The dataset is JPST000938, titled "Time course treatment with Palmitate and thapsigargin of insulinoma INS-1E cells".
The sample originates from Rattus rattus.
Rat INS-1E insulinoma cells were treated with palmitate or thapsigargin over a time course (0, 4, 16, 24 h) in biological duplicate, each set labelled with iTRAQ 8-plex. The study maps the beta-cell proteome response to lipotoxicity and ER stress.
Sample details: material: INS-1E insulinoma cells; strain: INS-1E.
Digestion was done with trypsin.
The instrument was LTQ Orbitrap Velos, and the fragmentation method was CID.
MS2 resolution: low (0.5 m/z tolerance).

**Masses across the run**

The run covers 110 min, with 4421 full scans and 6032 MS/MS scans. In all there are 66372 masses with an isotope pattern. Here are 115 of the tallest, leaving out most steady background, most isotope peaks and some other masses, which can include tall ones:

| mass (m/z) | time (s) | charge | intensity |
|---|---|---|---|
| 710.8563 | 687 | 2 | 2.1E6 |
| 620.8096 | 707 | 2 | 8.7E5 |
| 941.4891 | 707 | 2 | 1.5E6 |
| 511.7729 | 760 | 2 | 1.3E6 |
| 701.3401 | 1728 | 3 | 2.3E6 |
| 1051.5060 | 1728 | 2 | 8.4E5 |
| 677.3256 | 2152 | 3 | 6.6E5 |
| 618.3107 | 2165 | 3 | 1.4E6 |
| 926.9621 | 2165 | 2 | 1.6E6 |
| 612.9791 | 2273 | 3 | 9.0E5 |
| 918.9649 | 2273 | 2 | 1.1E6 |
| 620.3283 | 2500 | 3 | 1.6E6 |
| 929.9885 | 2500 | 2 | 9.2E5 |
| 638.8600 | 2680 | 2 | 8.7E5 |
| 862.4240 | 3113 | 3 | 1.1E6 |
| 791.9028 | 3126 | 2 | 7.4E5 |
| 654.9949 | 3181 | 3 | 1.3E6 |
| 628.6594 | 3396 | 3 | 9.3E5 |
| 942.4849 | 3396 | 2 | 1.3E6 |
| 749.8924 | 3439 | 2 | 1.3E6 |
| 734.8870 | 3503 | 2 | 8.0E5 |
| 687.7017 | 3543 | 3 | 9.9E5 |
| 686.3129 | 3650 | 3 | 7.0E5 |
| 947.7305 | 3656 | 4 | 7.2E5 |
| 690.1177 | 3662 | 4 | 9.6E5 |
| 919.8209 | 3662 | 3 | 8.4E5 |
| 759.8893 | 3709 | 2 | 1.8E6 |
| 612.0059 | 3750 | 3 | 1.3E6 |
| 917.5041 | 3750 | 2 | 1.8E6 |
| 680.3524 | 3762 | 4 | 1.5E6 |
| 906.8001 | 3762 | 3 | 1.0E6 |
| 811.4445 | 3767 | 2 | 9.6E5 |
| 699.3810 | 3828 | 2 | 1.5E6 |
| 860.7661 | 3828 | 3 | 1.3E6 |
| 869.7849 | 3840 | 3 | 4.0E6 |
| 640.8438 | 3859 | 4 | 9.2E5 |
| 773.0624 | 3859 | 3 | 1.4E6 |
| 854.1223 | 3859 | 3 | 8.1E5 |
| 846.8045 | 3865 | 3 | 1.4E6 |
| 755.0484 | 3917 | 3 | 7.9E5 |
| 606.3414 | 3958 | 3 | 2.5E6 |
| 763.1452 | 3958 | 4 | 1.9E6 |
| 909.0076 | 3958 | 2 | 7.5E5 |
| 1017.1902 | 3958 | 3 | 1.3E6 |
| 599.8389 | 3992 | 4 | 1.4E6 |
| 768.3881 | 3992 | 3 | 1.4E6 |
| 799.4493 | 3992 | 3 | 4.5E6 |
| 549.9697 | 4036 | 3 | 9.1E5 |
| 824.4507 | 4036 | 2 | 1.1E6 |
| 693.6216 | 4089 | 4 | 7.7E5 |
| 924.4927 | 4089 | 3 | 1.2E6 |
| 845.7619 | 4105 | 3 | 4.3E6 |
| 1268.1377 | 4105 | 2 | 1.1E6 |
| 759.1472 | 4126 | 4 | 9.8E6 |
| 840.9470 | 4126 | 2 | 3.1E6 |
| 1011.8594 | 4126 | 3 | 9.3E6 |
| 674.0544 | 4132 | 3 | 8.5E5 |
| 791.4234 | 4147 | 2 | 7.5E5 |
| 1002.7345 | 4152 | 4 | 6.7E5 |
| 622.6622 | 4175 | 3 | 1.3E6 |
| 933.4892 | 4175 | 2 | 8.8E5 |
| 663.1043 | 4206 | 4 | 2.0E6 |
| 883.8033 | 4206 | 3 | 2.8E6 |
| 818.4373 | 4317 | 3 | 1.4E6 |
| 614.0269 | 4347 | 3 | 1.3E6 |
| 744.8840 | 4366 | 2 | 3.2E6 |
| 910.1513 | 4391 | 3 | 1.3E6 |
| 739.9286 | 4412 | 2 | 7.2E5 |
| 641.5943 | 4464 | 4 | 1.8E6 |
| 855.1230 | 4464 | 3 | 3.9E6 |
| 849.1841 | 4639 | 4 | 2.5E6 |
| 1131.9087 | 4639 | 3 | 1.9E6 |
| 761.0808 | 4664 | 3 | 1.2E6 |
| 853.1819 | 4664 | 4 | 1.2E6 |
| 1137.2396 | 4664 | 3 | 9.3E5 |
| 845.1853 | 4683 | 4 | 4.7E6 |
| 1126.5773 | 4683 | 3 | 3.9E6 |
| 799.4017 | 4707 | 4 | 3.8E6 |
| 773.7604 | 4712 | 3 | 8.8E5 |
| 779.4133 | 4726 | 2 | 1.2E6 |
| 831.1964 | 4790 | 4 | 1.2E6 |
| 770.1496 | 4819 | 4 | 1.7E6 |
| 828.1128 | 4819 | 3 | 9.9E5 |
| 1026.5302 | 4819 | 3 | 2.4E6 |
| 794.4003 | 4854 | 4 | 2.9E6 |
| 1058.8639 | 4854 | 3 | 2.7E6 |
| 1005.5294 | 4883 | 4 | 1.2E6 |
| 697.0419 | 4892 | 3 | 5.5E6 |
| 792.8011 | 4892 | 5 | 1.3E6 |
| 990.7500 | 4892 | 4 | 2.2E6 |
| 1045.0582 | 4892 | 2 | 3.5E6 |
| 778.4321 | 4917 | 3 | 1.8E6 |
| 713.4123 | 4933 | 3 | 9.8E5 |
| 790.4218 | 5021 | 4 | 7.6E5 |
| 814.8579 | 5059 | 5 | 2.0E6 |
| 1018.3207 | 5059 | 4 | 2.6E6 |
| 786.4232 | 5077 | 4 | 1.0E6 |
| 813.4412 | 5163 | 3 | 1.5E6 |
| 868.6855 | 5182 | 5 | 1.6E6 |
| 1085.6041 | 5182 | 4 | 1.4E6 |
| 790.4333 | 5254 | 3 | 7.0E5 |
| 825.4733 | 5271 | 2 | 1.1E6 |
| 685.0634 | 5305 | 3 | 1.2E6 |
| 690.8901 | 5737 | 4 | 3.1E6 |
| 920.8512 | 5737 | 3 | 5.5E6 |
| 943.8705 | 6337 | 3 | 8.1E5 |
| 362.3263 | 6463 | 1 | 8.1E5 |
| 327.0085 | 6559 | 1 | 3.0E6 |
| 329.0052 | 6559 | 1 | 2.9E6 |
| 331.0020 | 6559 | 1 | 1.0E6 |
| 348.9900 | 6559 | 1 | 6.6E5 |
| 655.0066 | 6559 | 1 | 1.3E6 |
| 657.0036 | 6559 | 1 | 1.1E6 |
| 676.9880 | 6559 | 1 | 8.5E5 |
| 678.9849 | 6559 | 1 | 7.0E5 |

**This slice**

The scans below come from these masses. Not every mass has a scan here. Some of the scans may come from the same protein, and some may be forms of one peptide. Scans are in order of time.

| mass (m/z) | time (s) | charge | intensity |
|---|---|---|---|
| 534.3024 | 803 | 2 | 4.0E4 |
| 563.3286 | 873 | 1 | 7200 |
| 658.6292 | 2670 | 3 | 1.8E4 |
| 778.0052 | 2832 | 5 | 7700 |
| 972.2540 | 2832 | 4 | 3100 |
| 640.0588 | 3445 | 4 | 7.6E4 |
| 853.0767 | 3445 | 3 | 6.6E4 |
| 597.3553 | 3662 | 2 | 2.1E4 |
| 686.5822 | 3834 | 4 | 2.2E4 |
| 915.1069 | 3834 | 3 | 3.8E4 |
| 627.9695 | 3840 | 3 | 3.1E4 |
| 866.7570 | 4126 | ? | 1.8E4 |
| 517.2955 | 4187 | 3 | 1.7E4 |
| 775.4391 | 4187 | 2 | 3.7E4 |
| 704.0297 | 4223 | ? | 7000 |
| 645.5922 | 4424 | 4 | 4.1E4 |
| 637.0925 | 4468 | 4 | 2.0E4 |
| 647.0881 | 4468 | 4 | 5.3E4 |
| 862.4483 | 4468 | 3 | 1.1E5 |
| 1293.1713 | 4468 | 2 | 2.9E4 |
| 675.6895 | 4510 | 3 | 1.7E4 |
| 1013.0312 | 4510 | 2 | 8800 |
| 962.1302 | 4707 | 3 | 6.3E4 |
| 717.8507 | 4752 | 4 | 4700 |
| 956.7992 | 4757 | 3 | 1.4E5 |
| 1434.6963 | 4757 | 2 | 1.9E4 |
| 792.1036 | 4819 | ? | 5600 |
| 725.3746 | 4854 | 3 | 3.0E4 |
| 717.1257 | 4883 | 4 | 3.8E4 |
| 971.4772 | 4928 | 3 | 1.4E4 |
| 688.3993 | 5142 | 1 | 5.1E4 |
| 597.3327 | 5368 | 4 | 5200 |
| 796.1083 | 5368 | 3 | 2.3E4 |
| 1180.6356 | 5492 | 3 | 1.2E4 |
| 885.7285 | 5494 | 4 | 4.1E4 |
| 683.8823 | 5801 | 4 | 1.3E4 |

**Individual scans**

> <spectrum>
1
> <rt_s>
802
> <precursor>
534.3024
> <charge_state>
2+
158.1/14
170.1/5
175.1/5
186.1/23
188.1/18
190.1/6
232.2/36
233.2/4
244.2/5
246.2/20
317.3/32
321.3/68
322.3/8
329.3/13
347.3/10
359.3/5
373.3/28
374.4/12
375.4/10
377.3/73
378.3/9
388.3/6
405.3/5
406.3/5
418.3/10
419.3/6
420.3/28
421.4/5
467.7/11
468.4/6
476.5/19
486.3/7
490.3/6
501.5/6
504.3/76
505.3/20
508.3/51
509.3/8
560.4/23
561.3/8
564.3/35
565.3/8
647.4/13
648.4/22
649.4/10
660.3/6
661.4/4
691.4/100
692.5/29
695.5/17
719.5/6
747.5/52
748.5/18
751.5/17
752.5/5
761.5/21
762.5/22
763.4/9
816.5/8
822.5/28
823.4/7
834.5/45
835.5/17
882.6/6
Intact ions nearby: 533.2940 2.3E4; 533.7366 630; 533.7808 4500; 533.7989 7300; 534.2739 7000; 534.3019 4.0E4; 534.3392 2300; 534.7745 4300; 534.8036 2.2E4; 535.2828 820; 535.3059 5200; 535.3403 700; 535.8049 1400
Shortlist: no reliable match

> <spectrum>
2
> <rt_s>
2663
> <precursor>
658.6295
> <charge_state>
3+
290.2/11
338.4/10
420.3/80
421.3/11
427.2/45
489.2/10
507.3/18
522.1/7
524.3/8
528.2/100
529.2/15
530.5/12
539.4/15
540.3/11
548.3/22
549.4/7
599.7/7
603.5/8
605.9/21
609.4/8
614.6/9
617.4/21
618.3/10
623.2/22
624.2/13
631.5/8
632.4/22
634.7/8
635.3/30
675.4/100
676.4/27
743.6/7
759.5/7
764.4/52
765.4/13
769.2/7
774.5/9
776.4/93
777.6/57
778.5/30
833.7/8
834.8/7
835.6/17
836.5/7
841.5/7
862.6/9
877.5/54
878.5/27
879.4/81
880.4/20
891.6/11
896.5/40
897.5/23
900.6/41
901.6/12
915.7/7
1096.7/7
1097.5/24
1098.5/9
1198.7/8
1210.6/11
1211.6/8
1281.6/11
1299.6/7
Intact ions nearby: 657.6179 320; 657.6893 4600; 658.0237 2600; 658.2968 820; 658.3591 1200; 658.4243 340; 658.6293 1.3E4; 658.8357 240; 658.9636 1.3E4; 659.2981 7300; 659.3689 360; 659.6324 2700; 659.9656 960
Shortlist:
1. [iTRAQ8plex]-DSQEDW[Dioxidation]TTFTHDR (0.90)
Source protein: Phosphatidylinositol 3,4,5-trisphosphate 5-phosphatase 2 (Inppl1, Q9WVR3, Rattus norvegicus)
Peak identities:
y2: 290.2
y3: 427.2
y4: 528.2
y5: 675.4
y5^2: 338.4
y6: 776.4
y7: 877.5
y8^2: 548.3
y9: 1210.6
y9^2: 605.9
b1: 420.3
b2: 507.3
b3: 635.3
b4: 764.4
b5: 879.4
b6: 1097.5
b7: 1198.7
b7^2: 599.7
b8: 1299.6
b10^2: 774.5
b12^2: 900.6
y6-NH3: 759.5
y8-H2O^2: 539.4
b3-H2O: 617.4
b8-H2O: 1281.6
b12-H2O^2: 891.6
b1 13C: 421.3
y4 13C: 529.2
b3-H2O 13C: 618.3
y5 13C: 676.4
b4 13C: 765.4
y6 13C: 777.6
y7 13C: 878.5
b5 13C: 880.4
b6 13C: 1098.5
y9 13C: 1211.6

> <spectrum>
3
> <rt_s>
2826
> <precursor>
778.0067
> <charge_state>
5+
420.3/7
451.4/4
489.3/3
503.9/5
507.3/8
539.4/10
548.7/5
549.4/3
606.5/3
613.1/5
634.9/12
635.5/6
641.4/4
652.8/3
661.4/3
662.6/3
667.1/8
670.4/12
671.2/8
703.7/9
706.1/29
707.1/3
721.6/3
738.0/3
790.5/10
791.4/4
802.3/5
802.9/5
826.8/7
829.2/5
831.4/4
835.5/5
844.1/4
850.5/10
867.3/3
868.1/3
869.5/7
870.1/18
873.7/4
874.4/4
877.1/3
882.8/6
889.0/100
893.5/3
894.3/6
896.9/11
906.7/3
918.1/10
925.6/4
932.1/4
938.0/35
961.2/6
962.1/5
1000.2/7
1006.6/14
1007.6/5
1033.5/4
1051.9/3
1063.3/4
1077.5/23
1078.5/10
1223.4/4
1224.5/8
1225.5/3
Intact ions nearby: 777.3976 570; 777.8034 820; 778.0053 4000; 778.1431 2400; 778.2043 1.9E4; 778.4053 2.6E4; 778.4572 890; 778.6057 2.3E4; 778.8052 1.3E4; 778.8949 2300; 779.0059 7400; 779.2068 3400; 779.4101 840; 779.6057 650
Shortlist:
1. [iTRAQ8plex]-DSPGETDAFGNSEGK[iTRAQ8plex]EM[Oxidation]VAAGDNK[iTRAQ8plex]VK[iTRAQ8plex] (0.99)
Source protein: Glutaminase kidney isoform, mitochondrial (Gls, P13264, Rattus norvegicus)
Peak identities:
y1: 451.4
y6^2: 634.9
y7^2: 670.4
y8^2: 706.1
b1: 420.3
b2: 507.3
b4: 661.4
b5: 790.5
b7: 1006.6
b8: 1077.5
b8^2: 539.4
b9: 1224.5
b2-H2O: 489.3
b5 13C: 791.4
b7 13C: 1007.6
b8 13C: 1078.5
b9 13C: 1225.5

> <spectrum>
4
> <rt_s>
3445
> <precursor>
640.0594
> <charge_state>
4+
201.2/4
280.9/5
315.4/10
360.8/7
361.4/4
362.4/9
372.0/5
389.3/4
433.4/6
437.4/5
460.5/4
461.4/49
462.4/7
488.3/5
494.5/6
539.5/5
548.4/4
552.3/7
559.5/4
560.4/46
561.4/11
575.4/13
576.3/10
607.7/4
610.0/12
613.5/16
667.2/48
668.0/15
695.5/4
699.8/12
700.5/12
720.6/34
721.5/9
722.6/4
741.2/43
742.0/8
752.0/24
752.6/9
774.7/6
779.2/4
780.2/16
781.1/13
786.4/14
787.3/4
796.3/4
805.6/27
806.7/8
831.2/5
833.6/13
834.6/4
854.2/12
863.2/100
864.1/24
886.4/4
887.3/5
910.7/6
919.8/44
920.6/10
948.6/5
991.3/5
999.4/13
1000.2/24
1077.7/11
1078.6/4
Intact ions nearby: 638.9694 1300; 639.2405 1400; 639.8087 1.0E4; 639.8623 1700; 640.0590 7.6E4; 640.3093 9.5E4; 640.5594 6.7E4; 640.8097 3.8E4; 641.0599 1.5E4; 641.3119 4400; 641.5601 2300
Shortlist:
1. [iTRAQ8plex]-GVVC[Carbamidomethyl]IDEFDK[iTRAQ8plex]M[Oxidation]SDM[Oxidation]DR (0.99)
Source protein: DNA replication licensing factor MCM3 (Mcm3, D3ZFP4, Rattus norvegicus)
Peak identities:
y3: 437.4
y4: 552.3
y6: 786.4
y7^2: 610.0
y8^2: 667.2
y9^2: 741.2
y10^2: 805.6
y11^2: 863.2
y12^2: 919.8
y13^2: 999.4
y14^3: 699.8
b1: 362.4
b2: 461.4
b3: 560.4
b4: 720.6
b5: 833.6
b6: 948.6
b7: 1077.7
y11-H2O^2: 854.2
a2: 433.4
b2 13C: 462.4
b3 13C: 561.4
b4 13C: 721.5
y6 13C: 787.3
b5 13C: 834.6
b7 13C: 1078.6

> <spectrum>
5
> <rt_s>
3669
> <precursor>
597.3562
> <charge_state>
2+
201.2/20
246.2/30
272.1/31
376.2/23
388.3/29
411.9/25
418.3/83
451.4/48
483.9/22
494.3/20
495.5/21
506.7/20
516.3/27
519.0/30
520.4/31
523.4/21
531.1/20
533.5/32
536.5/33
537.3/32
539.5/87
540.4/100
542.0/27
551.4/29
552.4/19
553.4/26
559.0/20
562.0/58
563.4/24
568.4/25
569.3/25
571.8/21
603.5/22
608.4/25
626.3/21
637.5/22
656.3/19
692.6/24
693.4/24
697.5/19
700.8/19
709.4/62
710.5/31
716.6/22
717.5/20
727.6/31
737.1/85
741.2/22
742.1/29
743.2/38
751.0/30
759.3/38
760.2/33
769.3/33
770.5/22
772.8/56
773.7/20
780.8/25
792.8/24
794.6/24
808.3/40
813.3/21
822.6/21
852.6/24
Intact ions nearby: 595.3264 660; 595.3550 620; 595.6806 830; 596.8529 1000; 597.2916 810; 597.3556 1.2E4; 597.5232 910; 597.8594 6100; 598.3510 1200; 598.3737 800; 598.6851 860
Shortlist:
1. [iTRAQ8plex]-AYRLNPR (0.30)
Source protein: Tudor domain-containing protein 7 (Tdrd7, Q9R1R4, Rattus norvegicus), if the peptide is right
Peak identities:
y2: 272.1
b1: 376.2
b2: 539.5
b4: 808.3

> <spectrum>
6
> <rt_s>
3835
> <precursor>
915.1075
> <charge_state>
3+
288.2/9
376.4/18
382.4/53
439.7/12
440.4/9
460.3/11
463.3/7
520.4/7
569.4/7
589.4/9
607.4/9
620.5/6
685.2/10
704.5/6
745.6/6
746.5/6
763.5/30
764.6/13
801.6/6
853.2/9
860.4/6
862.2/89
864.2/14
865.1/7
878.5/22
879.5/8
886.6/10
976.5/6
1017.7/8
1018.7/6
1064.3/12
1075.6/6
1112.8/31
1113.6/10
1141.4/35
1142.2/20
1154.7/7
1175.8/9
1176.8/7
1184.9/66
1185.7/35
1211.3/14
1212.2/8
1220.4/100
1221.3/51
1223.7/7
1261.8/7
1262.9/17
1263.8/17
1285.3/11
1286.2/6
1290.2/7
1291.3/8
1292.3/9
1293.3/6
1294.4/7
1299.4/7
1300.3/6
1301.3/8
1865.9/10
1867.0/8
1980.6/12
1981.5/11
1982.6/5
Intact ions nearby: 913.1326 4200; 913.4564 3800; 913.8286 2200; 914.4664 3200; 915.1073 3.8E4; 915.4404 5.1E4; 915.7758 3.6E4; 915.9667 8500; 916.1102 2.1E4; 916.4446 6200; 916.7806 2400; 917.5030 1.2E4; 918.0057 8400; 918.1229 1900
Shortlist:
1. [iTRAQ8plex]-ASGPPSSETQEEFVDDFRVGER (0.99)
Source protein: CAP-Gly domain-containing linker protein 1 (Clip1, Q9JK25, Rattus norvegicus)
Peak identities:
y4: 460.3
y6: 763.5
y6^2: 382.4
y7: 878.5
y7^2: 439.7
y10^2: 620.5
y11^2: 685.2
y14^2: 864.2
y18^2: 1064.3
y19^2: 1112.8
y20^2: 1141.4
y21^2: 1184.9
b1: 376.4
b2: 463.3
b3: 520.4
b6: 801.6
b8: 1017.7
b15: 1865.9
b20^2: 1220.4
b21^2: 1285.3
y6-H2O: 745.6
y6-NH3: 746.5
y8-NH3: 976.5
y9-NH3: 1075.6
a4: 589.4
y6 13C: 764.6
y7 13C: 879.5
b8 13C: 1018.7
b15 13C: 1867.0

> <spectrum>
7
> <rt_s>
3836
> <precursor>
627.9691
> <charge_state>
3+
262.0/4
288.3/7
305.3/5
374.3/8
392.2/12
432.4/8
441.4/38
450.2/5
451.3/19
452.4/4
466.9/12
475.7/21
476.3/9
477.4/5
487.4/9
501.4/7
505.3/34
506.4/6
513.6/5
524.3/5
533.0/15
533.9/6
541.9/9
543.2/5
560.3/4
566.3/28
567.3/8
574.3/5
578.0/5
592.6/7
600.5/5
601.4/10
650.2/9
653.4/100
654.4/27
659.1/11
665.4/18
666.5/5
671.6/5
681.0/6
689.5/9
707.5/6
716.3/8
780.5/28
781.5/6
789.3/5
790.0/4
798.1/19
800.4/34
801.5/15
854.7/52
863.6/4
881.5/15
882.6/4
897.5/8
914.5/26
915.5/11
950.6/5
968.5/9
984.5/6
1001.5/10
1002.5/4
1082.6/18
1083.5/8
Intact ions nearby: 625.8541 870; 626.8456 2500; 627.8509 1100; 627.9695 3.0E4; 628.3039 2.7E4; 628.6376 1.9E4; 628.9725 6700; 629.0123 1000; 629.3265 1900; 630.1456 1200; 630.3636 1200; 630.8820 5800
Shortlist:
1. [iTRAQ8plex]-SIC[Carbamidomethyl]DTSNFSDYIR (0.99)
Source protein: Ubiquitin-like modifier-activating enzyme 1 (Uba1, Q5U300, Rattus norvegicus)
Peak identities:
y2: 288.3
y3: 451.3
y4: 566.3
y5: 653.4
y6: 800.4
y7: 914.5
y8: 1001.5
y8^2: 501.4
y11^2: 689.5
b2: 505.3
b3: 665.4
b4: 780.5
b5: 881.5
b5^2: 441.4
b6: 968.5
b7: 1082.6
b7^2: 541.9
b9^2: 659.1
b10^2: 716.3
b11^2: 798.1
b12^2: 854.7
y8-NH3: 984.5
b2-H2O: 487.4
b6-H2O: 950.6
b7-H2O^2: 533.0
b10-H2O^2: 707.5
y3 13C: 452.4
b2 13C: 506.4
y4 13C: 567.3
y5 13C: 654.4
b3 13C: 666.5
b4 13C: 781.5
y6 13C: 801.5
b5 13C: 882.6
y7 13C: 915.5
y8 13C: 1002.5
b7 13C: 1083.5

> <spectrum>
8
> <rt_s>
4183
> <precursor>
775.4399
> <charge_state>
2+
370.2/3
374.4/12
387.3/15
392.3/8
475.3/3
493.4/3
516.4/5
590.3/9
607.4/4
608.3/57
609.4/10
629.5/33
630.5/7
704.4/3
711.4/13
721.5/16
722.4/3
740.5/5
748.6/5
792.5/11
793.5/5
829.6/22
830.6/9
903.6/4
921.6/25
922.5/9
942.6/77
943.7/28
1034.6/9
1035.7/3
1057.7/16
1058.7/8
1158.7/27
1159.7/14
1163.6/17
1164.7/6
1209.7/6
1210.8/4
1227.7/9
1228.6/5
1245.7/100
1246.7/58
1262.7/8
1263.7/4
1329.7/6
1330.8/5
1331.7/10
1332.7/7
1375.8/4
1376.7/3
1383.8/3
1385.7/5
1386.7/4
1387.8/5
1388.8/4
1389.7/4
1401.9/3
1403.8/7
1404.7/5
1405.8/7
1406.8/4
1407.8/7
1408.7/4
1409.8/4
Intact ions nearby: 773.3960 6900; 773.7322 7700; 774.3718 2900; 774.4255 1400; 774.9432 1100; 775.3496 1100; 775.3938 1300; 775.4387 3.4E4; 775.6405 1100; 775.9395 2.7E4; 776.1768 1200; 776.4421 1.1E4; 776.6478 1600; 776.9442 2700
Shortlist:
1. [iTRAQ8plex]-STDLAELEVLR (0.99)
Source protein: Protein timeless homolog (Timeless, Q9Z2Y1, Rattus norvegicus)
Peak identities:
y3: 387.3
y4: 516.4
y5: 629.5
y7: 829.6
y8: 942.6
y9: 1057.7
y10: 1158.7
b1: 392.3
b2: 493.4
b3: 608.3
b4: 721.5
b5: 792.5
b6: 921.6
b7: 1034.6
b8: 1163.6
b9: 1262.7
b10: 1375.8
y3-NH3: 370.2
y6-H2O: 740.5
b2-H2O: 475.3
b3-H2O: 590.3
b4-NH3: 704.4
b6-H2O: 903.6
b3 13C: 609.4
y5 13C: 630.5
b4 13C: 722.4
b5 13C: 793.5
y7 13C: 830.6
b6 13C: 922.5
y8 13C: 943.7
b7 13C: 1035.7
y9 13C: 1058.7
y10 13C: 1159.7
b8 13C: 1164.7
b9 13C: 1263.7
b10 13C: 1376.7

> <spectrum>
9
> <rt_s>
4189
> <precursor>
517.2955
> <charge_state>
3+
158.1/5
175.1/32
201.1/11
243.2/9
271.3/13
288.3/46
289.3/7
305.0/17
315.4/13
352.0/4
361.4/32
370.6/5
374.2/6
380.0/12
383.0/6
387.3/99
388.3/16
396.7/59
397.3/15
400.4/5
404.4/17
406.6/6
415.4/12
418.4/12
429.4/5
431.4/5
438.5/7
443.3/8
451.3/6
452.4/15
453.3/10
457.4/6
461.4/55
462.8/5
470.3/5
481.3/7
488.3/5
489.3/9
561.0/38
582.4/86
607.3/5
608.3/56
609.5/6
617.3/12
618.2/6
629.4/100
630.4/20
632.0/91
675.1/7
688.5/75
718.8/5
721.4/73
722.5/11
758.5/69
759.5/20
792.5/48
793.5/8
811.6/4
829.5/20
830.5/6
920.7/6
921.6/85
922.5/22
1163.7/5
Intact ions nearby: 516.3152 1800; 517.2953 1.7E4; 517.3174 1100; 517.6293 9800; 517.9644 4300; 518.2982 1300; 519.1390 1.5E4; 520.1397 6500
Same neutral mass as scan 8, in a different charge state and at about the same time. The peaks in common include scan 8's b3, b4, b5, b6, b8, y3, y5 and y7.
Shortlist:
1. [iTRAQ8plex]-STDLAELEVLR (0.99)
Source protein: Protein timeless homolog (Timeless, Q9Z2Y1, Rattus norvegicus)
Peak identities:
y1: 175.1
y2: 288.3
y3: 387.3
y5: 629.4
y5^2: 315.4
y6: 758.5
y6^2: 380.0
y7: 829.5
y7^2: 415.4
b3: 608.3
b4: 721.4
b4^2: 361.4
b5: 792.5
b5^2: 396.7
b6: 921.6
b6^2: 461.4
b8: 1163.7
b8^2: 582.4
b9^2: 632.0
b10^2: 688.5
y1-NH3: 158.1
y2-NH3: 271.3
y7-H2O: 811.6
y8-H2O^2: 462.8
b6-H2O^2: 452.4
y3 13C: 388.3
b3 13C: 609.5
y5 13C: 630.4
b4 13C: 722.5
y6 13C: 759.5
b5 13C: 793.5
y7 13C: 830.5
b6 13C: 922.5

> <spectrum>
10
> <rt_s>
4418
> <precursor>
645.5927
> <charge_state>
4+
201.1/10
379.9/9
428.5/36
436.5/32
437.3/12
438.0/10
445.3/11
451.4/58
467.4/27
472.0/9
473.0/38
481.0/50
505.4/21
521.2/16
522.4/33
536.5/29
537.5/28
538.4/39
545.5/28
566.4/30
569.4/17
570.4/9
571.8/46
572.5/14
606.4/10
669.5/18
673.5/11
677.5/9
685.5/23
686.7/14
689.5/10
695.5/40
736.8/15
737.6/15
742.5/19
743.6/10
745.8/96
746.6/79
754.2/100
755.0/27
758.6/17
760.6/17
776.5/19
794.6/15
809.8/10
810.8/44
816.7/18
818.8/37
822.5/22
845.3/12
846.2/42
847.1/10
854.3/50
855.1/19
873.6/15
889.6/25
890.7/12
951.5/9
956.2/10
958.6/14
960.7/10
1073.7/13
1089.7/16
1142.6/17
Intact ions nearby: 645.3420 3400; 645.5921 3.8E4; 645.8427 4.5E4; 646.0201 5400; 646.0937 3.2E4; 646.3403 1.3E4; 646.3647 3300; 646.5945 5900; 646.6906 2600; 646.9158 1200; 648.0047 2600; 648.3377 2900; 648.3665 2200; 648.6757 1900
Shortlist:
1. [iTRAQ8plex]-SLP[Oxidation]ASLAEPDFVM[Oxidation]TDFAK[iTRAQ8plex] (0.50)
2. [iTRAQ8plex]-SLPASLAEP[Oxidation]DFVM[Oxidation]TDFAK[iTRAQ8plex] (0.10)
Source protein: Ubiquitin-like modifier-activating enzyme 1 (Uba1, Q5U300, Rattus norvegicus), if the peptide is right
Peak identities under the best match:
y1: 451.4
y2: 522.4
y3: 669.5
y7^2: 566.4
y10^2: 745.8
y11^2: 810.8
y12^2: 846.2
b2: 505.4
b4: 689.5
b5: 776.5
b6: 889.6
b7: 960.7
b8: 1089.7
b15^2: 956.2
b6 13C: 890.7

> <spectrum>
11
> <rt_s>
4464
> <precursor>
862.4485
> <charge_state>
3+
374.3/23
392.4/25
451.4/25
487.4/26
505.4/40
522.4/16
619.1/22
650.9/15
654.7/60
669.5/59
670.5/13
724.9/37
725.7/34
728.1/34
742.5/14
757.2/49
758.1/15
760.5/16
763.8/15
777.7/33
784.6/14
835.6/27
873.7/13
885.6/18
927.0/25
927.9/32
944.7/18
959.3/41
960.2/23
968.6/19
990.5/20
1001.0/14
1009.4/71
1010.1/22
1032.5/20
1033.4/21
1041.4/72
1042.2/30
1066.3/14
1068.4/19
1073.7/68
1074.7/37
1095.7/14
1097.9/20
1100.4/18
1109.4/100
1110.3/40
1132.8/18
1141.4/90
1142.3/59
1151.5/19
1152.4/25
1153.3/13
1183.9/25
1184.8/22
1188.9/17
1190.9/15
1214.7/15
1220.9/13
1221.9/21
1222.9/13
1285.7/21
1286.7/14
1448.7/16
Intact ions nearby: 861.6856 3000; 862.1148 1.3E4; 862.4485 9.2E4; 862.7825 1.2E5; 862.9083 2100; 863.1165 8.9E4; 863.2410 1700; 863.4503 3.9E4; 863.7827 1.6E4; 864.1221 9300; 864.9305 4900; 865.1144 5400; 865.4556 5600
Shortlist: unassigned

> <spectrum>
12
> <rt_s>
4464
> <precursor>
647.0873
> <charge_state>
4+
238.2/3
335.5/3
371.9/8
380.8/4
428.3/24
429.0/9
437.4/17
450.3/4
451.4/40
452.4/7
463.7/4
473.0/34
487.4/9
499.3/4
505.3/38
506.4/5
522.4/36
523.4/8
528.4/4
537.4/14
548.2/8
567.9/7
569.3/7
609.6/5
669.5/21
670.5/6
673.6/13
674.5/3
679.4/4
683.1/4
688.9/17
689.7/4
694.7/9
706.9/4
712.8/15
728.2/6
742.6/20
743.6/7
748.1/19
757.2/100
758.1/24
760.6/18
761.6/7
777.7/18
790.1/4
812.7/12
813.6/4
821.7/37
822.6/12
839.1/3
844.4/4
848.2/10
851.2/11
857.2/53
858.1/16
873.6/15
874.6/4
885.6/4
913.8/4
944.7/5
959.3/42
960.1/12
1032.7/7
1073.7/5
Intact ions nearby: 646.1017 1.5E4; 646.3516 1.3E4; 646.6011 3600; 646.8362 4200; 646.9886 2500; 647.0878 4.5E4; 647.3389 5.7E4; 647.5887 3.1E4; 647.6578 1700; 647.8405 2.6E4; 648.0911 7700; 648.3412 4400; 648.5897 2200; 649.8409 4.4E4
Shortlist:
1. [iTRAQ8plex]-SLPASLAEPDFVM[Oxidation]TDFAK[iTRAQ8plex] with a sodium ion in place of a proton (+21.982 Da) (unlocalised) (0.90)
Source protein: Ubiquitin-like modifier-activating enzyme 1 (Uba1, Q5U300, Rattus norvegicus)
Peak identities:
y1: 451.4
y2: 522.4
y3: 669.5
y5: 885.6
y10^2: 757.2
y11^2: 821.7
y12^2: 857.2
y13^2: 913.8
b2: 505.3
b4: 673.6
b5: 760.6
b6: 873.6
b6^2: 437.4
b7: 944.7
b7^2: 473.0
b8: 1073.7
b8^2: 537.4
b12^2: 777.7
b13^2: 851.2
b15^2: 959.3
y10-H2O^2: 748.1
y11-H2O^2: 812.7
b2-H2O: 487.4
b5-H2O: 742.6
y1 13C: 452.4
b2 13C: 506.4
y2 13C: 523.4
y3 13C: 670.5
b4 13C: 674.5
b5-H2O 13C: 743.6
b5 13C: 761.6
b6 13C: 874.6

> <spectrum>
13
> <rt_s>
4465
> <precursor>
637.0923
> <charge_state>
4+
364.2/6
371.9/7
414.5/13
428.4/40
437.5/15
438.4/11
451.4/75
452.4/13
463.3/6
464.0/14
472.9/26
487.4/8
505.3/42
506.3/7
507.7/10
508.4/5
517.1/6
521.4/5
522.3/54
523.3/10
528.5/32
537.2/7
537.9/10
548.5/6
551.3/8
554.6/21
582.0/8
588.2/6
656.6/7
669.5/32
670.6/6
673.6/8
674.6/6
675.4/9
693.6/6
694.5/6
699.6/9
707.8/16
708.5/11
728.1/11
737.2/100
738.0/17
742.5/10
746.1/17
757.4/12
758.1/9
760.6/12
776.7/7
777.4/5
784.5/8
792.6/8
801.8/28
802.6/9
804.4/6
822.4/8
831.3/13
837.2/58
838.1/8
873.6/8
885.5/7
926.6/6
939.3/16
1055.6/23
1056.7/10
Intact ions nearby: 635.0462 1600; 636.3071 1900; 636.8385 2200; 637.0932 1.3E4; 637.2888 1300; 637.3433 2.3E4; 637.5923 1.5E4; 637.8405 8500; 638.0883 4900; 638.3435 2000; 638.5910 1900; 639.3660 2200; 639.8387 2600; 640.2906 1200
Shortlist:
1. [iTRAQ8plex]-SLPASLAE[Dehydrated]PDFVM[Oxidation]TDFAK[iTRAQ8plex] (0.40)
2. [iTRAQ8plex]-SLPAS[Dehydrated]LAEPDFVM[Oxidation]TDFAK[iTRAQ8plex] (0.20)
3. [iTRAQ8plex]-SLPASLAEPD[Dehydrated]FVM[Oxidation]TDFAK[iTRAQ8plex] (0.15)
4. [iTRAQ8plex]-S[Dehydrated]LPASLAEPDFVM[Oxidation]TDFAK[iTRAQ8plex] (0.05)
Source protein: Ubiquitin-like modifier-activating enzyme 1 (Uba1, Q5U300, Rattus norvegicus)
Peak identities under the best match:
y1: 451.4
y2: 522.3
y3: 669.5
y4: 784.5
y5: 885.5
y10^2: 746.1
y11^2: 801.8
y12^2: 837.2
b2: 505.3
b4: 673.6
b5: 760.6
b6: 873.6
b8: 1055.6
b8^2: 528.5
b11^2: 707.8
b12^2: 757.4
b13^2: 831.3
b15^2: 939.3
b5-H2O: 742.5
b7-H2O: 926.6
a1: 364.2
y1 13C: 452.4
b2 13C: 506.3
y2 13C: 523.3
y3 13C: 670.6
b8 13C: 1056.7

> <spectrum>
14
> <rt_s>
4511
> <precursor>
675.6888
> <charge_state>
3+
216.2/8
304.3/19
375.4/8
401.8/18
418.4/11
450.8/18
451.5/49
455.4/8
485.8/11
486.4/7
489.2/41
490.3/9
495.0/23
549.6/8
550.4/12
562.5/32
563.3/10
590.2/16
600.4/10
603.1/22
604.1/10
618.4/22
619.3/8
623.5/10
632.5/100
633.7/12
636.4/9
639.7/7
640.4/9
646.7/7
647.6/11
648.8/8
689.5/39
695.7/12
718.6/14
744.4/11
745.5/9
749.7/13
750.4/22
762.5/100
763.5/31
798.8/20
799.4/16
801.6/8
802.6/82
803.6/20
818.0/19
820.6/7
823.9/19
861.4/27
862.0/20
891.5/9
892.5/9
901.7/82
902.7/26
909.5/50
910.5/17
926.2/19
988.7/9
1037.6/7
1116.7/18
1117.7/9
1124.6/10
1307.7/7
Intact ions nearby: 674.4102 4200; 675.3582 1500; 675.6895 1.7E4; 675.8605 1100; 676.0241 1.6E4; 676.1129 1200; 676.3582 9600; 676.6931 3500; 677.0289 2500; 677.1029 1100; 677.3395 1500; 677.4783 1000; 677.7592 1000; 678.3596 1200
Shortlist:
1. [iTRAQ8plex]-IGDVLVSQFSGENAER (0.99)
Source protein: A-kinase anchor protein 13 (Akap13, F1M3G7, Rattus norvegicus)
Peak identities:
y2: 304.3
y3: 375.4
y4: 489.2
y5: 618.4
y7: 762.5
y8: 909.5
y8^2: 455.4
y9: 1037.6
y10: 1124.6
y13^2: 718.6
b1: 418.4
b4: 689.5
b5: 802.6
b6: 901.7
b6^2: 451.5
b7: 988.7
b8: 1116.7
b9^2: 632.5
b15^2: 926.2
y5-H2O: 600.4
y7-H2O: 744.4
y8-H2O: 891.5
y8-NH3: 892.5
b9-H2O^2: 623.5
b11-H2O^2: 695.7
a3: 562.5
y4 13C: 490.3
y5 13C: 619.3
y7 13C: 763.5
b5 13C: 803.6
b6 13C: 902.7
y8 13C: 910.5
b8 13C: 1117.7

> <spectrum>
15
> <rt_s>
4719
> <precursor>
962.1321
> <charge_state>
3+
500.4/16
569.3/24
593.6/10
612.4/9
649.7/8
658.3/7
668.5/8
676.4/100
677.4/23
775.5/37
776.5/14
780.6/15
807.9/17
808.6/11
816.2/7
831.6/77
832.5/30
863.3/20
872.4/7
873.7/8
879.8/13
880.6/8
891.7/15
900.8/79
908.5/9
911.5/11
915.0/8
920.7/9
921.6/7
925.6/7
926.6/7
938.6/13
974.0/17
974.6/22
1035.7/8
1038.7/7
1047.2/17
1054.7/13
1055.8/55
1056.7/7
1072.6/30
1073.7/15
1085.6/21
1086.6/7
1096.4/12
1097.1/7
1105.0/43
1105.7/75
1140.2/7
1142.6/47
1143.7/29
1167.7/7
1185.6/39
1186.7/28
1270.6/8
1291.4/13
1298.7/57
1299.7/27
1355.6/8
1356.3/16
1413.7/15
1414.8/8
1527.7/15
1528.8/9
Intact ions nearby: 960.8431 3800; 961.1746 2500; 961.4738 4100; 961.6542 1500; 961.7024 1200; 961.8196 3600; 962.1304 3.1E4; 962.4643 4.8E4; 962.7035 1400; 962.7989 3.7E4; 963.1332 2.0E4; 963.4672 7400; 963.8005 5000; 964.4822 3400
Shortlist:
1. [iTRAQ8plex]-SQM[Oxidation]IYEIIDNSQGFYVC[Carbamidomethyl]P[Oxidation]VER (0.70)
Source protein: Phosphoserine aminotransferase (Psat1, A0A0G2KAC0, Rattus norvegicus), if the peptide is right
Peak identities:
y5: 676.4
y6: 775.5
y7: 938.6
y8: 1085.6
y9: 1142.6
y10: 1270.6
b4: 780.6
b6: 1072.6
b7: 1185.6
b7^2: 593.6
b8: 1298.7
b9: 1413.7
b10: 1527.7
b11^2: 807.9
b13^2: 900.8
b14^2: 974.0
b15^2: 1055.8
b16^2: 1105.0
b19^2: 1291.4
b20^2: 1355.6
y5-H2O: 658.3
b5-H2O: 925.6
b6-H2O: 1054.7
b7-H2O: 1167.7
b13-H2O^2: 891.7
b16-H2O^2: 1096.4
y5 13C: 677.4
y6 13C: 776.5
b6 13C: 1073.7
y8 13C: 1086.6
y9 13C: 1143.7
b7 13C: 1186.7
b8 13C: 1299.7
b9 13C: 1414.8
b10 13C: 1528.8

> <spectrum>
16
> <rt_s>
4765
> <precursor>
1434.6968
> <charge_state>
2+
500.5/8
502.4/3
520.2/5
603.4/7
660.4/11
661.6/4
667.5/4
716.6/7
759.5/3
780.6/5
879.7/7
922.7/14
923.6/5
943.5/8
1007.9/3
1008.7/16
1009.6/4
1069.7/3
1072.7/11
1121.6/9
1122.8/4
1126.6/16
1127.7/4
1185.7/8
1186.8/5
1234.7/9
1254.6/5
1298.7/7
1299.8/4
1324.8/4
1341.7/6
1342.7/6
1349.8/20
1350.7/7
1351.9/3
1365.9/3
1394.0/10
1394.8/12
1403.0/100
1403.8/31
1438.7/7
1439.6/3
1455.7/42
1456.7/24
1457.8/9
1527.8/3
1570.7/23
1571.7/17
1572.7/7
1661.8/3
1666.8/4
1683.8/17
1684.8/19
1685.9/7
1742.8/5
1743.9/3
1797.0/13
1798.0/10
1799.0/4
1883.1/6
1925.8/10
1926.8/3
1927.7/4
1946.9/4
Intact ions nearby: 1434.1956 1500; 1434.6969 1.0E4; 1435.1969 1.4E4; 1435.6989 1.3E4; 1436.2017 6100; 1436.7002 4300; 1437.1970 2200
Shortlist:
1. [iTRAQ8plex]-SQM[Oxidation]IYEIIDNSQGFYVC[Carbamidomethyl]PVER (0.99)
Source protein: Phosphoserine aminotransferase (Psat1, A0A0G2KAC0, Rattus norvegicus)
Peak identities:
y4: 500.5
y5: 660.4
y6: 759.5
y7: 922.7
y8: 1069.7
y9: 1126.6
y10: 1254.6
y11: 1341.7
y12: 1455.7
y13: 1570.7
y14: 1683.8
y15: 1797.0
y16: 1925.8
b2: 520.2
b3: 667.5
b4: 780.6
b5: 943.5
b6: 1072.7
b7: 1185.7
b8: 1298.7
b10: 1527.8
b12: 1742.8
b14: 1946.9
y11-NH3: 1324.8
y12-NH3: 1438.7
y14-NH3: 1666.8
b2-H2O: 502.4
y5 13C: 661.6
y7 13C: 923.6
y9 13C: 1127.7
b7 13C: 1186.8
b8 13C: 1299.8
y11 13C: 1342.7
y12-NH3 13C: 1439.6
y12 13C: 1456.7
y13 13C: 1571.7
y14 13C: 1684.8
b12 13C: 1743.9
y15 13C: 1798.0
y16 13C: 1926.8

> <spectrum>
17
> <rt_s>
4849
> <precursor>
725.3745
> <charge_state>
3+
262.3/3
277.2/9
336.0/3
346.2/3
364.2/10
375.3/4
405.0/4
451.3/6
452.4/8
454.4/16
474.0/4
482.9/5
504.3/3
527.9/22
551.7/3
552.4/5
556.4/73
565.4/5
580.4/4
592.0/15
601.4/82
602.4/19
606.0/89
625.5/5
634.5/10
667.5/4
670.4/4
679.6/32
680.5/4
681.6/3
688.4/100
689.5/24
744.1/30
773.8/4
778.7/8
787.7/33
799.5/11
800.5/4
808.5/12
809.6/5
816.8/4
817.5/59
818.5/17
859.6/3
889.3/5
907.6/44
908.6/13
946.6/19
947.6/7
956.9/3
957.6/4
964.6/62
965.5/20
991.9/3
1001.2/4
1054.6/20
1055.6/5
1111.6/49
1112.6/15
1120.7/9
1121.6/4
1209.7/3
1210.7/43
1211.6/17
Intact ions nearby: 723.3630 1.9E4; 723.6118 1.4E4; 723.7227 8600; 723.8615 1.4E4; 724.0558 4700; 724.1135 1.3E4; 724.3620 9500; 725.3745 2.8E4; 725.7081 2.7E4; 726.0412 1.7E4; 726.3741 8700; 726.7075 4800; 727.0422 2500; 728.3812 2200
Shortlist:
1. [iTRAQ8plex]-M[Oxidation]IDQVFGVFESPELSR (0.99)
Source protein: Centrosomal protein 170B (Cep170b, D4A1G8, Rattus norvegicus)
Peak identities:
y2: 262.3
y3: 375.3
y4: 504.3
y5: 601.4
y6: 688.4
y7: 817.5
y8: 964.6
y8^2: 482.9
y10: 1120.7
y11^2: 634.5
b1: 452.4
b2: 565.4
b4: 808.5
b5: 907.6
b5^2: 454.4
b6: 1054.6
b6^2: 527.9
b7: 1111.6
b7^2: 556.4
b8: 1210.7
b8^2: 606.0
b9^2: 679.6
b10^2: 744.1
b11^2: 787.7
y7-H2O: 799.5
y8-H2O: 946.6
y11-H2O^2: 625.5
y5 13C: 602.4
y6 13C: 689.5
b4 13C: 809.6
y7 13C: 818.5
b5 13C: 908.6
y8-H2O 13C: 947.6
y8 13C: 965.5
b6 13C: 1055.6
b7 13C: 1112.6
y10 13C: 1121.6
b8 13C: 1211.6

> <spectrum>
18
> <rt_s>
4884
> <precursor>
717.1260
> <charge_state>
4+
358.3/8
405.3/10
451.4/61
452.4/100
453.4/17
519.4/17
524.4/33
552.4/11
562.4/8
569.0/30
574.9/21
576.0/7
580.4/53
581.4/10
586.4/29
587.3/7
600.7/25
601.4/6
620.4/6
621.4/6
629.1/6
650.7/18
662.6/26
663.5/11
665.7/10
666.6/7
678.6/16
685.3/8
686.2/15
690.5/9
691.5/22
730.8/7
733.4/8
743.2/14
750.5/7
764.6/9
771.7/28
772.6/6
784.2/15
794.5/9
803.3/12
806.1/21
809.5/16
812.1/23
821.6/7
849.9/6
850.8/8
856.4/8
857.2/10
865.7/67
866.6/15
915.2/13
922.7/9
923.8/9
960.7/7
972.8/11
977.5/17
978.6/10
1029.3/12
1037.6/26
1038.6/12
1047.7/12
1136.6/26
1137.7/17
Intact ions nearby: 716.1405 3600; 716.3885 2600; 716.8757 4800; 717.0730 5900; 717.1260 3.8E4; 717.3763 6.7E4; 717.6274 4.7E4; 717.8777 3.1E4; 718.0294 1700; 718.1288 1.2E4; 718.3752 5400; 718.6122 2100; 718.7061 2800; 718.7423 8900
Shortlist: no confident match

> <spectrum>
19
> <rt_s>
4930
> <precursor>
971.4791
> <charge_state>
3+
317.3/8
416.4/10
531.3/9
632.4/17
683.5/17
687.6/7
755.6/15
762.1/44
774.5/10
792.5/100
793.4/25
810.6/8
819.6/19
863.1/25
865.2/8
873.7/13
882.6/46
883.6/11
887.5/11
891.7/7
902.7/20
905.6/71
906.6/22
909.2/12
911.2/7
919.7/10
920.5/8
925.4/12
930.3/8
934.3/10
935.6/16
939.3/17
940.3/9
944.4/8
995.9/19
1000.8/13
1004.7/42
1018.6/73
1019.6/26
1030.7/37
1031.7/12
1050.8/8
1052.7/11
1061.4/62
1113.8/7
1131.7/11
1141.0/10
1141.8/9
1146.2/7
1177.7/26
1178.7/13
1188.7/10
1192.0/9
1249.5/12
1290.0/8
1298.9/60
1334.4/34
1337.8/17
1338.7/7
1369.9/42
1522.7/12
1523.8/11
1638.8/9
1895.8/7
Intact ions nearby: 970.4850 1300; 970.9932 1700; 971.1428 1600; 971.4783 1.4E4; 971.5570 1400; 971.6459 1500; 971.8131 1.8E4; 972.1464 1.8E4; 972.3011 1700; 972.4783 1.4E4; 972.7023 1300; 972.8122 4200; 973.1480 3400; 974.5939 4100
Shortlist:
1. [iTRAQ8plex]-TTTFFQFC[Carbamidomethyl]NADSGILLC[Carbamidomethyl]TDVAAR (0.99)
Source protein: ATP-dependent RNA helicase (Ddx18, Q5XHY0, Rattus norvegicus)
Peak identities:
y3: 317.3
y4: 416.4
y5: 531.3
y6: 632.4
y7: 792.5
y8: 905.6
y9: 1018.6
y10: 1131.7
y11: 1188.7
b4: 755.6
b5: 902.7
b6: 1030.7
b7: 1177.7
b8: 1337.8
b10: 1522.7
b10^2: 762.1
b11^2: 819.6
b12^2: 863.1
b13^2: 891.7
b15^2: 1004.7
b16^2: 1061.4
b17^2: 1141.0
b18^2: 1192.0
b19^2: 1249.5
b20^2: 1298.9
b21^2: 1334.4
b22^2: 1369.9
y7-H2O: 774.5
y8-H2O: 887.5
y10-H2O: 1113.8
b11-H2O^2: 810.6
b13-H2O^2: 882.6
b14-H2O^2: 939.3
b15-H2O^2: 995.9
b20-H2O^2: 1290.0
y7 13C: 793.4
y8 13C: 906.6
y9 13C: 1019.6
b6 13C: 1031.7
b7 13C: 1178.7
b8 13C: 1338.7
b10 13C: 1523.8

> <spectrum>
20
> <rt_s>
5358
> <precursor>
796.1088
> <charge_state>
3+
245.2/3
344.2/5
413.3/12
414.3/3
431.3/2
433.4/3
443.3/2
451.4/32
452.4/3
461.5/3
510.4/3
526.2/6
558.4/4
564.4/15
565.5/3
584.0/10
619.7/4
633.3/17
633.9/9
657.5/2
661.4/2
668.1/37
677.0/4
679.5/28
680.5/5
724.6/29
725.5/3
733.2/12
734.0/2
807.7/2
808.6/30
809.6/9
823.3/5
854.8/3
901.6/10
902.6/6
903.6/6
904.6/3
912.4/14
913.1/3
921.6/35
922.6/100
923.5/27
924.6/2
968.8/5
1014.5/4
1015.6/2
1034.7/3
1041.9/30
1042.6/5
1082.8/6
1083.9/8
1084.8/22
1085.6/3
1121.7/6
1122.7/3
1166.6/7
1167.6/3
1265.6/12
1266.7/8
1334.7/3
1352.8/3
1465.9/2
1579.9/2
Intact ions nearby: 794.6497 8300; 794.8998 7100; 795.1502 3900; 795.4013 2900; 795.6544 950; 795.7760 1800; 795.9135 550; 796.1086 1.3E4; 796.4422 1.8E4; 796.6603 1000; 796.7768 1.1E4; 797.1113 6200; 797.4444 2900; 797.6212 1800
Shortlist:
1. [iTRAQ8plex]-QM[Oxidation]DQVPFVSLIEDLK[iTRAQ8plex] (0.99)
Source protein: Kinectin 1 (Ktn1, A0A8I6A4W2, Rattus norvegicus)
Peak identities:
y1: 451.4
y2: 564.4
y3: 679.5
y4: 808.6
y5: 921.6
y6: 1034.7
y7: 1121.7
y10^2: 733.2
b4: 823.3
b5: 922.6
b7: 1166.6
b7^2: 584.0
b8: 1265.6
b8^2: 633.3
b9: 1352.8
b9^2: 677.0
b10: 1465.9
b13^2: 912.4
b9-H2O: 1334.7
b9-H2O^2: 668.1
b10-H2O^2 or y10-NH3^2: 724.6
y1 13C: 452.4
y2 13C: 565.5
y3 13C: 680.5
y4 13C: 809.6
b5 13C: 923.5
y7 13C: 1122.7
b7 13C: 1167.6
b8 13C: 1266.7

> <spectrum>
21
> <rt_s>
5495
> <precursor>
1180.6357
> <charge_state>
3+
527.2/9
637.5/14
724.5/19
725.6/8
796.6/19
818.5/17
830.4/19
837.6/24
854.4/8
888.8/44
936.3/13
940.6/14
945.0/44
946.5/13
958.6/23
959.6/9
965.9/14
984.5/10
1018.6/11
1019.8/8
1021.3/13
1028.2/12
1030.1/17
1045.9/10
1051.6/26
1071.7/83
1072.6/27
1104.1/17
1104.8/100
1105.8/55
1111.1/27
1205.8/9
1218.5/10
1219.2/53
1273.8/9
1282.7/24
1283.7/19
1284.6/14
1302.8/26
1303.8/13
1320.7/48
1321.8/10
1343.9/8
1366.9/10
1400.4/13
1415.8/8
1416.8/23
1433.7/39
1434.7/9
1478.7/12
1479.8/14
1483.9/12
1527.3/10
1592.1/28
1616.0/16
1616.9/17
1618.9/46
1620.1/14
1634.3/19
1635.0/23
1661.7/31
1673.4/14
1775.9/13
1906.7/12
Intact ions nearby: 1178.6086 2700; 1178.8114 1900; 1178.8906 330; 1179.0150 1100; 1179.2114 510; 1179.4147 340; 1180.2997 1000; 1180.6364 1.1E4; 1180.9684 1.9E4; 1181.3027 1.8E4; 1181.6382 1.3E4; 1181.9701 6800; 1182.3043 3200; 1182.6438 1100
Shortlist:
1. [iTRAQ8plex]-FM[Oxidation]C[Carbamidomethyl]AQLPNPVLDSISIIDTPGILSGEK[iTRAQ8plex] (0.99)
Source protein: EH domain-containing protein 1 (Ehd1, Q641Z6, Rattus norvegicus)
Peak identities:
y3: 637.5
y4: 724.5
y5: 837.6
y8: 1104.8
y9: 1205.8
y10: 1320.7
y11: 1433.7
b4: 830.4
b5: 958.6
b6: 1071.7
b8: 1282.7
b10: 1478.7
b11: 1592.1
y10-H2O: 1302.8
y11-H2O: 1415.8
y11-NH3: 1416.8
b5-H2O: 940.6
b13-H2O^2: 888.8
b14-H2O^2: 945.0
y4 13C: 725.6
b5 13C: 959.6
b6 13C: 1072.6
y8 13C: 1105.8
b8 13C: 1283.7
y10-H2O 13C: 1303.8
y10 13C: 1321.8
y11 13C: 1434.7

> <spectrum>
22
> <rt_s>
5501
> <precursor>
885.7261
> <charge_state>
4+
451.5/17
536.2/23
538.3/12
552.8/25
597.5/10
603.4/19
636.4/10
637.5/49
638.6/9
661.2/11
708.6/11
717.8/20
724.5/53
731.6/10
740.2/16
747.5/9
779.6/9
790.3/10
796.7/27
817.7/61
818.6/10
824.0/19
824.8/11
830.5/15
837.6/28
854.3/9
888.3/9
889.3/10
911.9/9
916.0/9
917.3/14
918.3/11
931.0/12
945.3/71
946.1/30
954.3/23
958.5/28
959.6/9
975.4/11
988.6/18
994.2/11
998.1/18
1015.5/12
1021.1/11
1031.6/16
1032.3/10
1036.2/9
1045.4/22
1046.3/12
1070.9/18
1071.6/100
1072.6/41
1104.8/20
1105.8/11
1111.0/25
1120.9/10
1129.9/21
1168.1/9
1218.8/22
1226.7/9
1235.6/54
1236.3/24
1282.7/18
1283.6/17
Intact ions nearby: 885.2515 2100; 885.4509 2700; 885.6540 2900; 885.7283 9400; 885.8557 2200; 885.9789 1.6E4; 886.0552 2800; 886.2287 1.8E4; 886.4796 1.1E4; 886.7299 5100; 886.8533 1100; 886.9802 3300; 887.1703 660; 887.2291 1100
Same neutral mass as scan 21, at another charge and at about the same time. Recurring here: that scan's b4, b5, b6, b8, y3, y4, y5 and y8.
Shortlist:
1. [iTRAQ8plex]-FM[Oxidation]C[Carbamidomethyl]AQLPNPVLDSISIIDTPGILSGEK[iTRAQ8plex] (0.99)
Source protein: EH domain-containing protein 1 (Ehd1, Q641Z6, Rattus norvegicus)
Peak identities:
y1: 451.5
y3: 637.5
y4: 724.5
y5: 837.6
y8: 1104.8
y9^2: 603.4
y13^2: 817.7
y16^2: 975.4
y17^2: 1031.6
y19^2: 1129.9
y21^2: 1235.6
b4: 830.5
b5: 958.5
b6: 1071.6
b8: 1282.7
b14^2: 954.3
b17^2: 1111.0
b18^2: 1168.1
b19^2: 1218.8
b14-H2O^2: 945.3
y3 13C: 638.6
b5 13C: 959.6
b6 13C: 1072.6
y8 13C: 1105.8
b8 13C: 1283.6

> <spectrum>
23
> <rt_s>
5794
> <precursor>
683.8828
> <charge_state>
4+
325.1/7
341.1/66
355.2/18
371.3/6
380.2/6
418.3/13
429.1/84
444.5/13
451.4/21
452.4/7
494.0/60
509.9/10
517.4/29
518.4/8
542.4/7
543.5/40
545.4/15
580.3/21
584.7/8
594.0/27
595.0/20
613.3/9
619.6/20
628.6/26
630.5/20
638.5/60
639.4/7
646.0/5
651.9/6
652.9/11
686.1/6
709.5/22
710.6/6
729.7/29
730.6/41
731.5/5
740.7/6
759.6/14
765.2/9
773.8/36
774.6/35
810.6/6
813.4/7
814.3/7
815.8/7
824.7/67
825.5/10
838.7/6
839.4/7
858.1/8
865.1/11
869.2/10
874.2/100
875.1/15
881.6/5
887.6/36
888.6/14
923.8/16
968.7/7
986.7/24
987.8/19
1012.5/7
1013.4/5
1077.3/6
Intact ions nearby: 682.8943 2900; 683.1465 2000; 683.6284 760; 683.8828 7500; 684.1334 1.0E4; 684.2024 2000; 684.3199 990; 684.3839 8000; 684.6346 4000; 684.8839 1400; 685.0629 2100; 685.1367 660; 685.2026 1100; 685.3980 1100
Shortlist:
1. [iTRAQ8plex]-LVLEQVVTSIASVADTAEEK[iTRAQ8plex] with a sodium ion in place of a proton (+21.982 Da) (unlocalised) (0.90)
Source protein: Importin 5 (Ipo5, A0ABK0LAL4, Rattus norvegicus)
Peak identities:
y1: 451.4
y2: 580.3
y3: 709.5
y5: 881.6
y6^2: 509.9
y7^2: 545.4
y9^2: 638.5
y11^2: 730.6
y12^2: 773.8
y13^2: 824.7
y14^2: 874.2
y15^2: 923.8
b1: 418.3
b2: 517.4
b3: 630.5
b4: 759.6
b5: 887.6
b5^2: 444.5
b6: 986.7
b6^2: 494.0
b7^2: 543.5
b11^2: 729.7
b14^2: 858.1
b18^2: 1077.3
y14-H2O^2: 865.1
y1 13C: 452.4
b2 13C: 518.4
y3 13C: 710.6
b5 13C: 888.6

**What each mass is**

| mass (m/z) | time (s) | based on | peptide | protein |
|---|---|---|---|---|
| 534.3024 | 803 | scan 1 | no label | - |
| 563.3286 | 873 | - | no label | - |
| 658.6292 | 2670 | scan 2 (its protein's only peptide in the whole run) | [iTRAQ8plex]-DSQEDW[Dioxidation]TTFTHDR | Inppl1 (rests on one peptide) |
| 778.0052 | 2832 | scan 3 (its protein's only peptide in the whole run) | [iTRAQ8plex]-DSPGETDAFGNSEGK[iTRAQ8plex]EM[Oxidation]VAAGDNK[iTRAQ8plex]VK[iTRAQ8plex] | Gls (rests on one peptide) |
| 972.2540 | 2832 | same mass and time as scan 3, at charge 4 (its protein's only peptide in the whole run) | [iTRAQ8plex]-DSPGETDAFGNSEGK[iTRAQ8plex]EM[Oxidation]VAAGDNK[iTRAQ8plex]VK[iTRAQ8plex] | Gls (rests on one peptide) |
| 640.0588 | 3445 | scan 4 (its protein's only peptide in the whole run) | [iTRAQ8plex]-GVVC[Carbamidomethyl]IDEFDK[iTRAQ8plex]M[Oxidation]SDM[Oxidation]DR | Mcm3 (rests on one peptide) |
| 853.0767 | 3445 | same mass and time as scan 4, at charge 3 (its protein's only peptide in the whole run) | [iTRAQ8plex]-GVVC[Carbamidomethyl]IDEFDK[iTRAQ8plex]M[Oxidation]SDM[Oxidation]DR | Mcm3 (rests on one peptide) |
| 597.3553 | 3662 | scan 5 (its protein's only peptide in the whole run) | [iTRAQ8plex]-AYRLNPR (only a guess) | Tdrd7, if the peptide is right (rests on one peptide) |
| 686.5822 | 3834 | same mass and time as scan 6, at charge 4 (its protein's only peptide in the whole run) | [iTRAQ8plex]-ASGPPSSETQEEFVDDFRVGER | Clip1 (rests on one peptide) |
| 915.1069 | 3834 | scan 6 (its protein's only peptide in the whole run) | [iTRAQ8plex]-ASGPPSSETQEEFVDDFRVGER | Clip1 (rests on one peptide) |
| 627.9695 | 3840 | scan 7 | [iTRAQ8plex]-SIC[Carbamidomethyl]DTSNFSDYIR | Uba1 |
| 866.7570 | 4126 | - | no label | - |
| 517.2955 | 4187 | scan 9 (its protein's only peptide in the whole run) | [iTRAQ8plex]-STDLAELEVLR | Timeless (rests on one peptide) |
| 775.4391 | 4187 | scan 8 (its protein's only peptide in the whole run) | [iTRAQ8plex]-STDLAELEVLR | Timeless (rests on one peptide) |
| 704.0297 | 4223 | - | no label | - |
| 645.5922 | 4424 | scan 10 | [iTRAQ8plex]-SLP[Oxidation]ASLAEPDFVM[Oxidation]TDFAK[iTRAQ8plex] (only a guess) | Uba1, if the peptide is right |
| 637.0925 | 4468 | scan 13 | [iTRAQ8plex]-SLPASLAE[Dehydrated]PDFVM[Oxidation]TDFAK[iTRAQ8plex] (site uncertain) | Uba1 |
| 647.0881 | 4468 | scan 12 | [iTRAQ8plex]-SLPASLAEPDFVM[Oxidation]TDFAK[iTRAQ8plex], carrying a sodium ion in place of a proton (+21.982 Da) at an undetermined site | Uba1 |
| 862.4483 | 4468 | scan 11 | no label | - |
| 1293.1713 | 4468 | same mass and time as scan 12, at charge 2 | [iTRAQ8plex]-SLPASLAEPDFVM[Oxidation]TDFAK[iTRAQ8plex] plus a sodium ion in place of a proton (+21.982 Da), site not determined | Uba1 |
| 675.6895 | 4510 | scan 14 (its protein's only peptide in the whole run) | [iTRAQ8plex]-IGDVLVSQFSGENAER | Akap13 (rests on one peptide) |
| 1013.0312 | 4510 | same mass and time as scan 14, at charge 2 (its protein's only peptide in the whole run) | [iTRAQ8plex]-IGDVLVSQFSGENAER | Akap13 (rests on one peptide) |
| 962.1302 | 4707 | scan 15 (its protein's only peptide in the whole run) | [iTRAQ8plex]-SQM[Oxidation]IYEIIDNSQGFYVC[Carbamidomethyl]P[Oxidation]VER (uncertain) | Psat1, if the peptide is right (rests on one peptide) |
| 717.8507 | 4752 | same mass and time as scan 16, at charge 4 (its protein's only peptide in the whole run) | [iTRAQ8plex]-SQM[Oxidation]IYEIIDNSQGFYVC[Carbamidomethyl]PVER | Psat1 (rests on one peptide) |
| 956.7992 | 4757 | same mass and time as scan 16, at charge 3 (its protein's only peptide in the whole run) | [iTRAQ8plex]-SQM[Oxidation]IYEIIDNSQGFYVC[Carbamidomethyl]PVER | Psat1 (rests on one peptide) |
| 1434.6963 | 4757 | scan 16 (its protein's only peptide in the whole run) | [iTRAQ8plex]-SQM[Oxidation]IYEIIDNSQGFYVC[Carbamidomethyl]PVER | Psat1 (rests on one peptide) |
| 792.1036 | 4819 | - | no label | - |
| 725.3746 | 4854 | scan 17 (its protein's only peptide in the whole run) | [iTRAQ8plex]-M[Oxidation]IDQVFGVFESPELSR | Cep170b (rests on one peptide) |
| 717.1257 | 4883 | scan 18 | no label | - |
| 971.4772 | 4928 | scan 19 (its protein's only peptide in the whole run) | [iTRAQ8plex]-TTTFFQFC[Carbamidomethyl]NADSGILLC[Carbamidomethyl]TDVAAR | Ddx18 (rests on one peptide) |
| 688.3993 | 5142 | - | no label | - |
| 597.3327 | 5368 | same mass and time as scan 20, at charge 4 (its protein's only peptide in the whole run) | [iTRAQ8plex]-QM[Oxidation]DQVPFVSLIEDLK[iTRAQ8plex] | Ktn1 (rests on one peptide) |
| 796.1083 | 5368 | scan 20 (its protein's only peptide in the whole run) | [iTRAQ8plex]-QM[Oxidation]DQVPFVSLIEDLK[iTRAQ8plex] | Ktn1 (rests on one peptide) |
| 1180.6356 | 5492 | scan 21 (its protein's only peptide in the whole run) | [iTRAQ8plex]-FM[Oxidation]C[Carbamidomethyl]AQLPNPVLDSISIIDTPGILSGEK[iTRAQ8plex] | Ehd1 (rests on one peptide) |
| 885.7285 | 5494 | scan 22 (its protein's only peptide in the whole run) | [iTRAQ8plex]-FM[Oxidation]C[Carbamidomethyl]AQLPNPVLDSISIIDTPGILSGEK[iTRAQ8plex] | Ehd1 (rests on one peptide) |
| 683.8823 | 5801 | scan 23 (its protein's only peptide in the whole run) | [iTRAQ8plex]-LVLEQVVTSIASVADTAEEK[iTRAQ8plex], carrying a sodium ion in place of a proton (+21.982 Da) at an undetermined site | Ipo5 (rests on one peptide) |

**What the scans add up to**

- Scans 7, 12 and 13: 2 peptides of Ubiquitin-like modifier-activating enzyme 1 (Uba1, Q5U300, Rattus norvegicus). These scans cover residues 276-288 and 305-322 of its 1058 residues. Scan 10 may belong here too.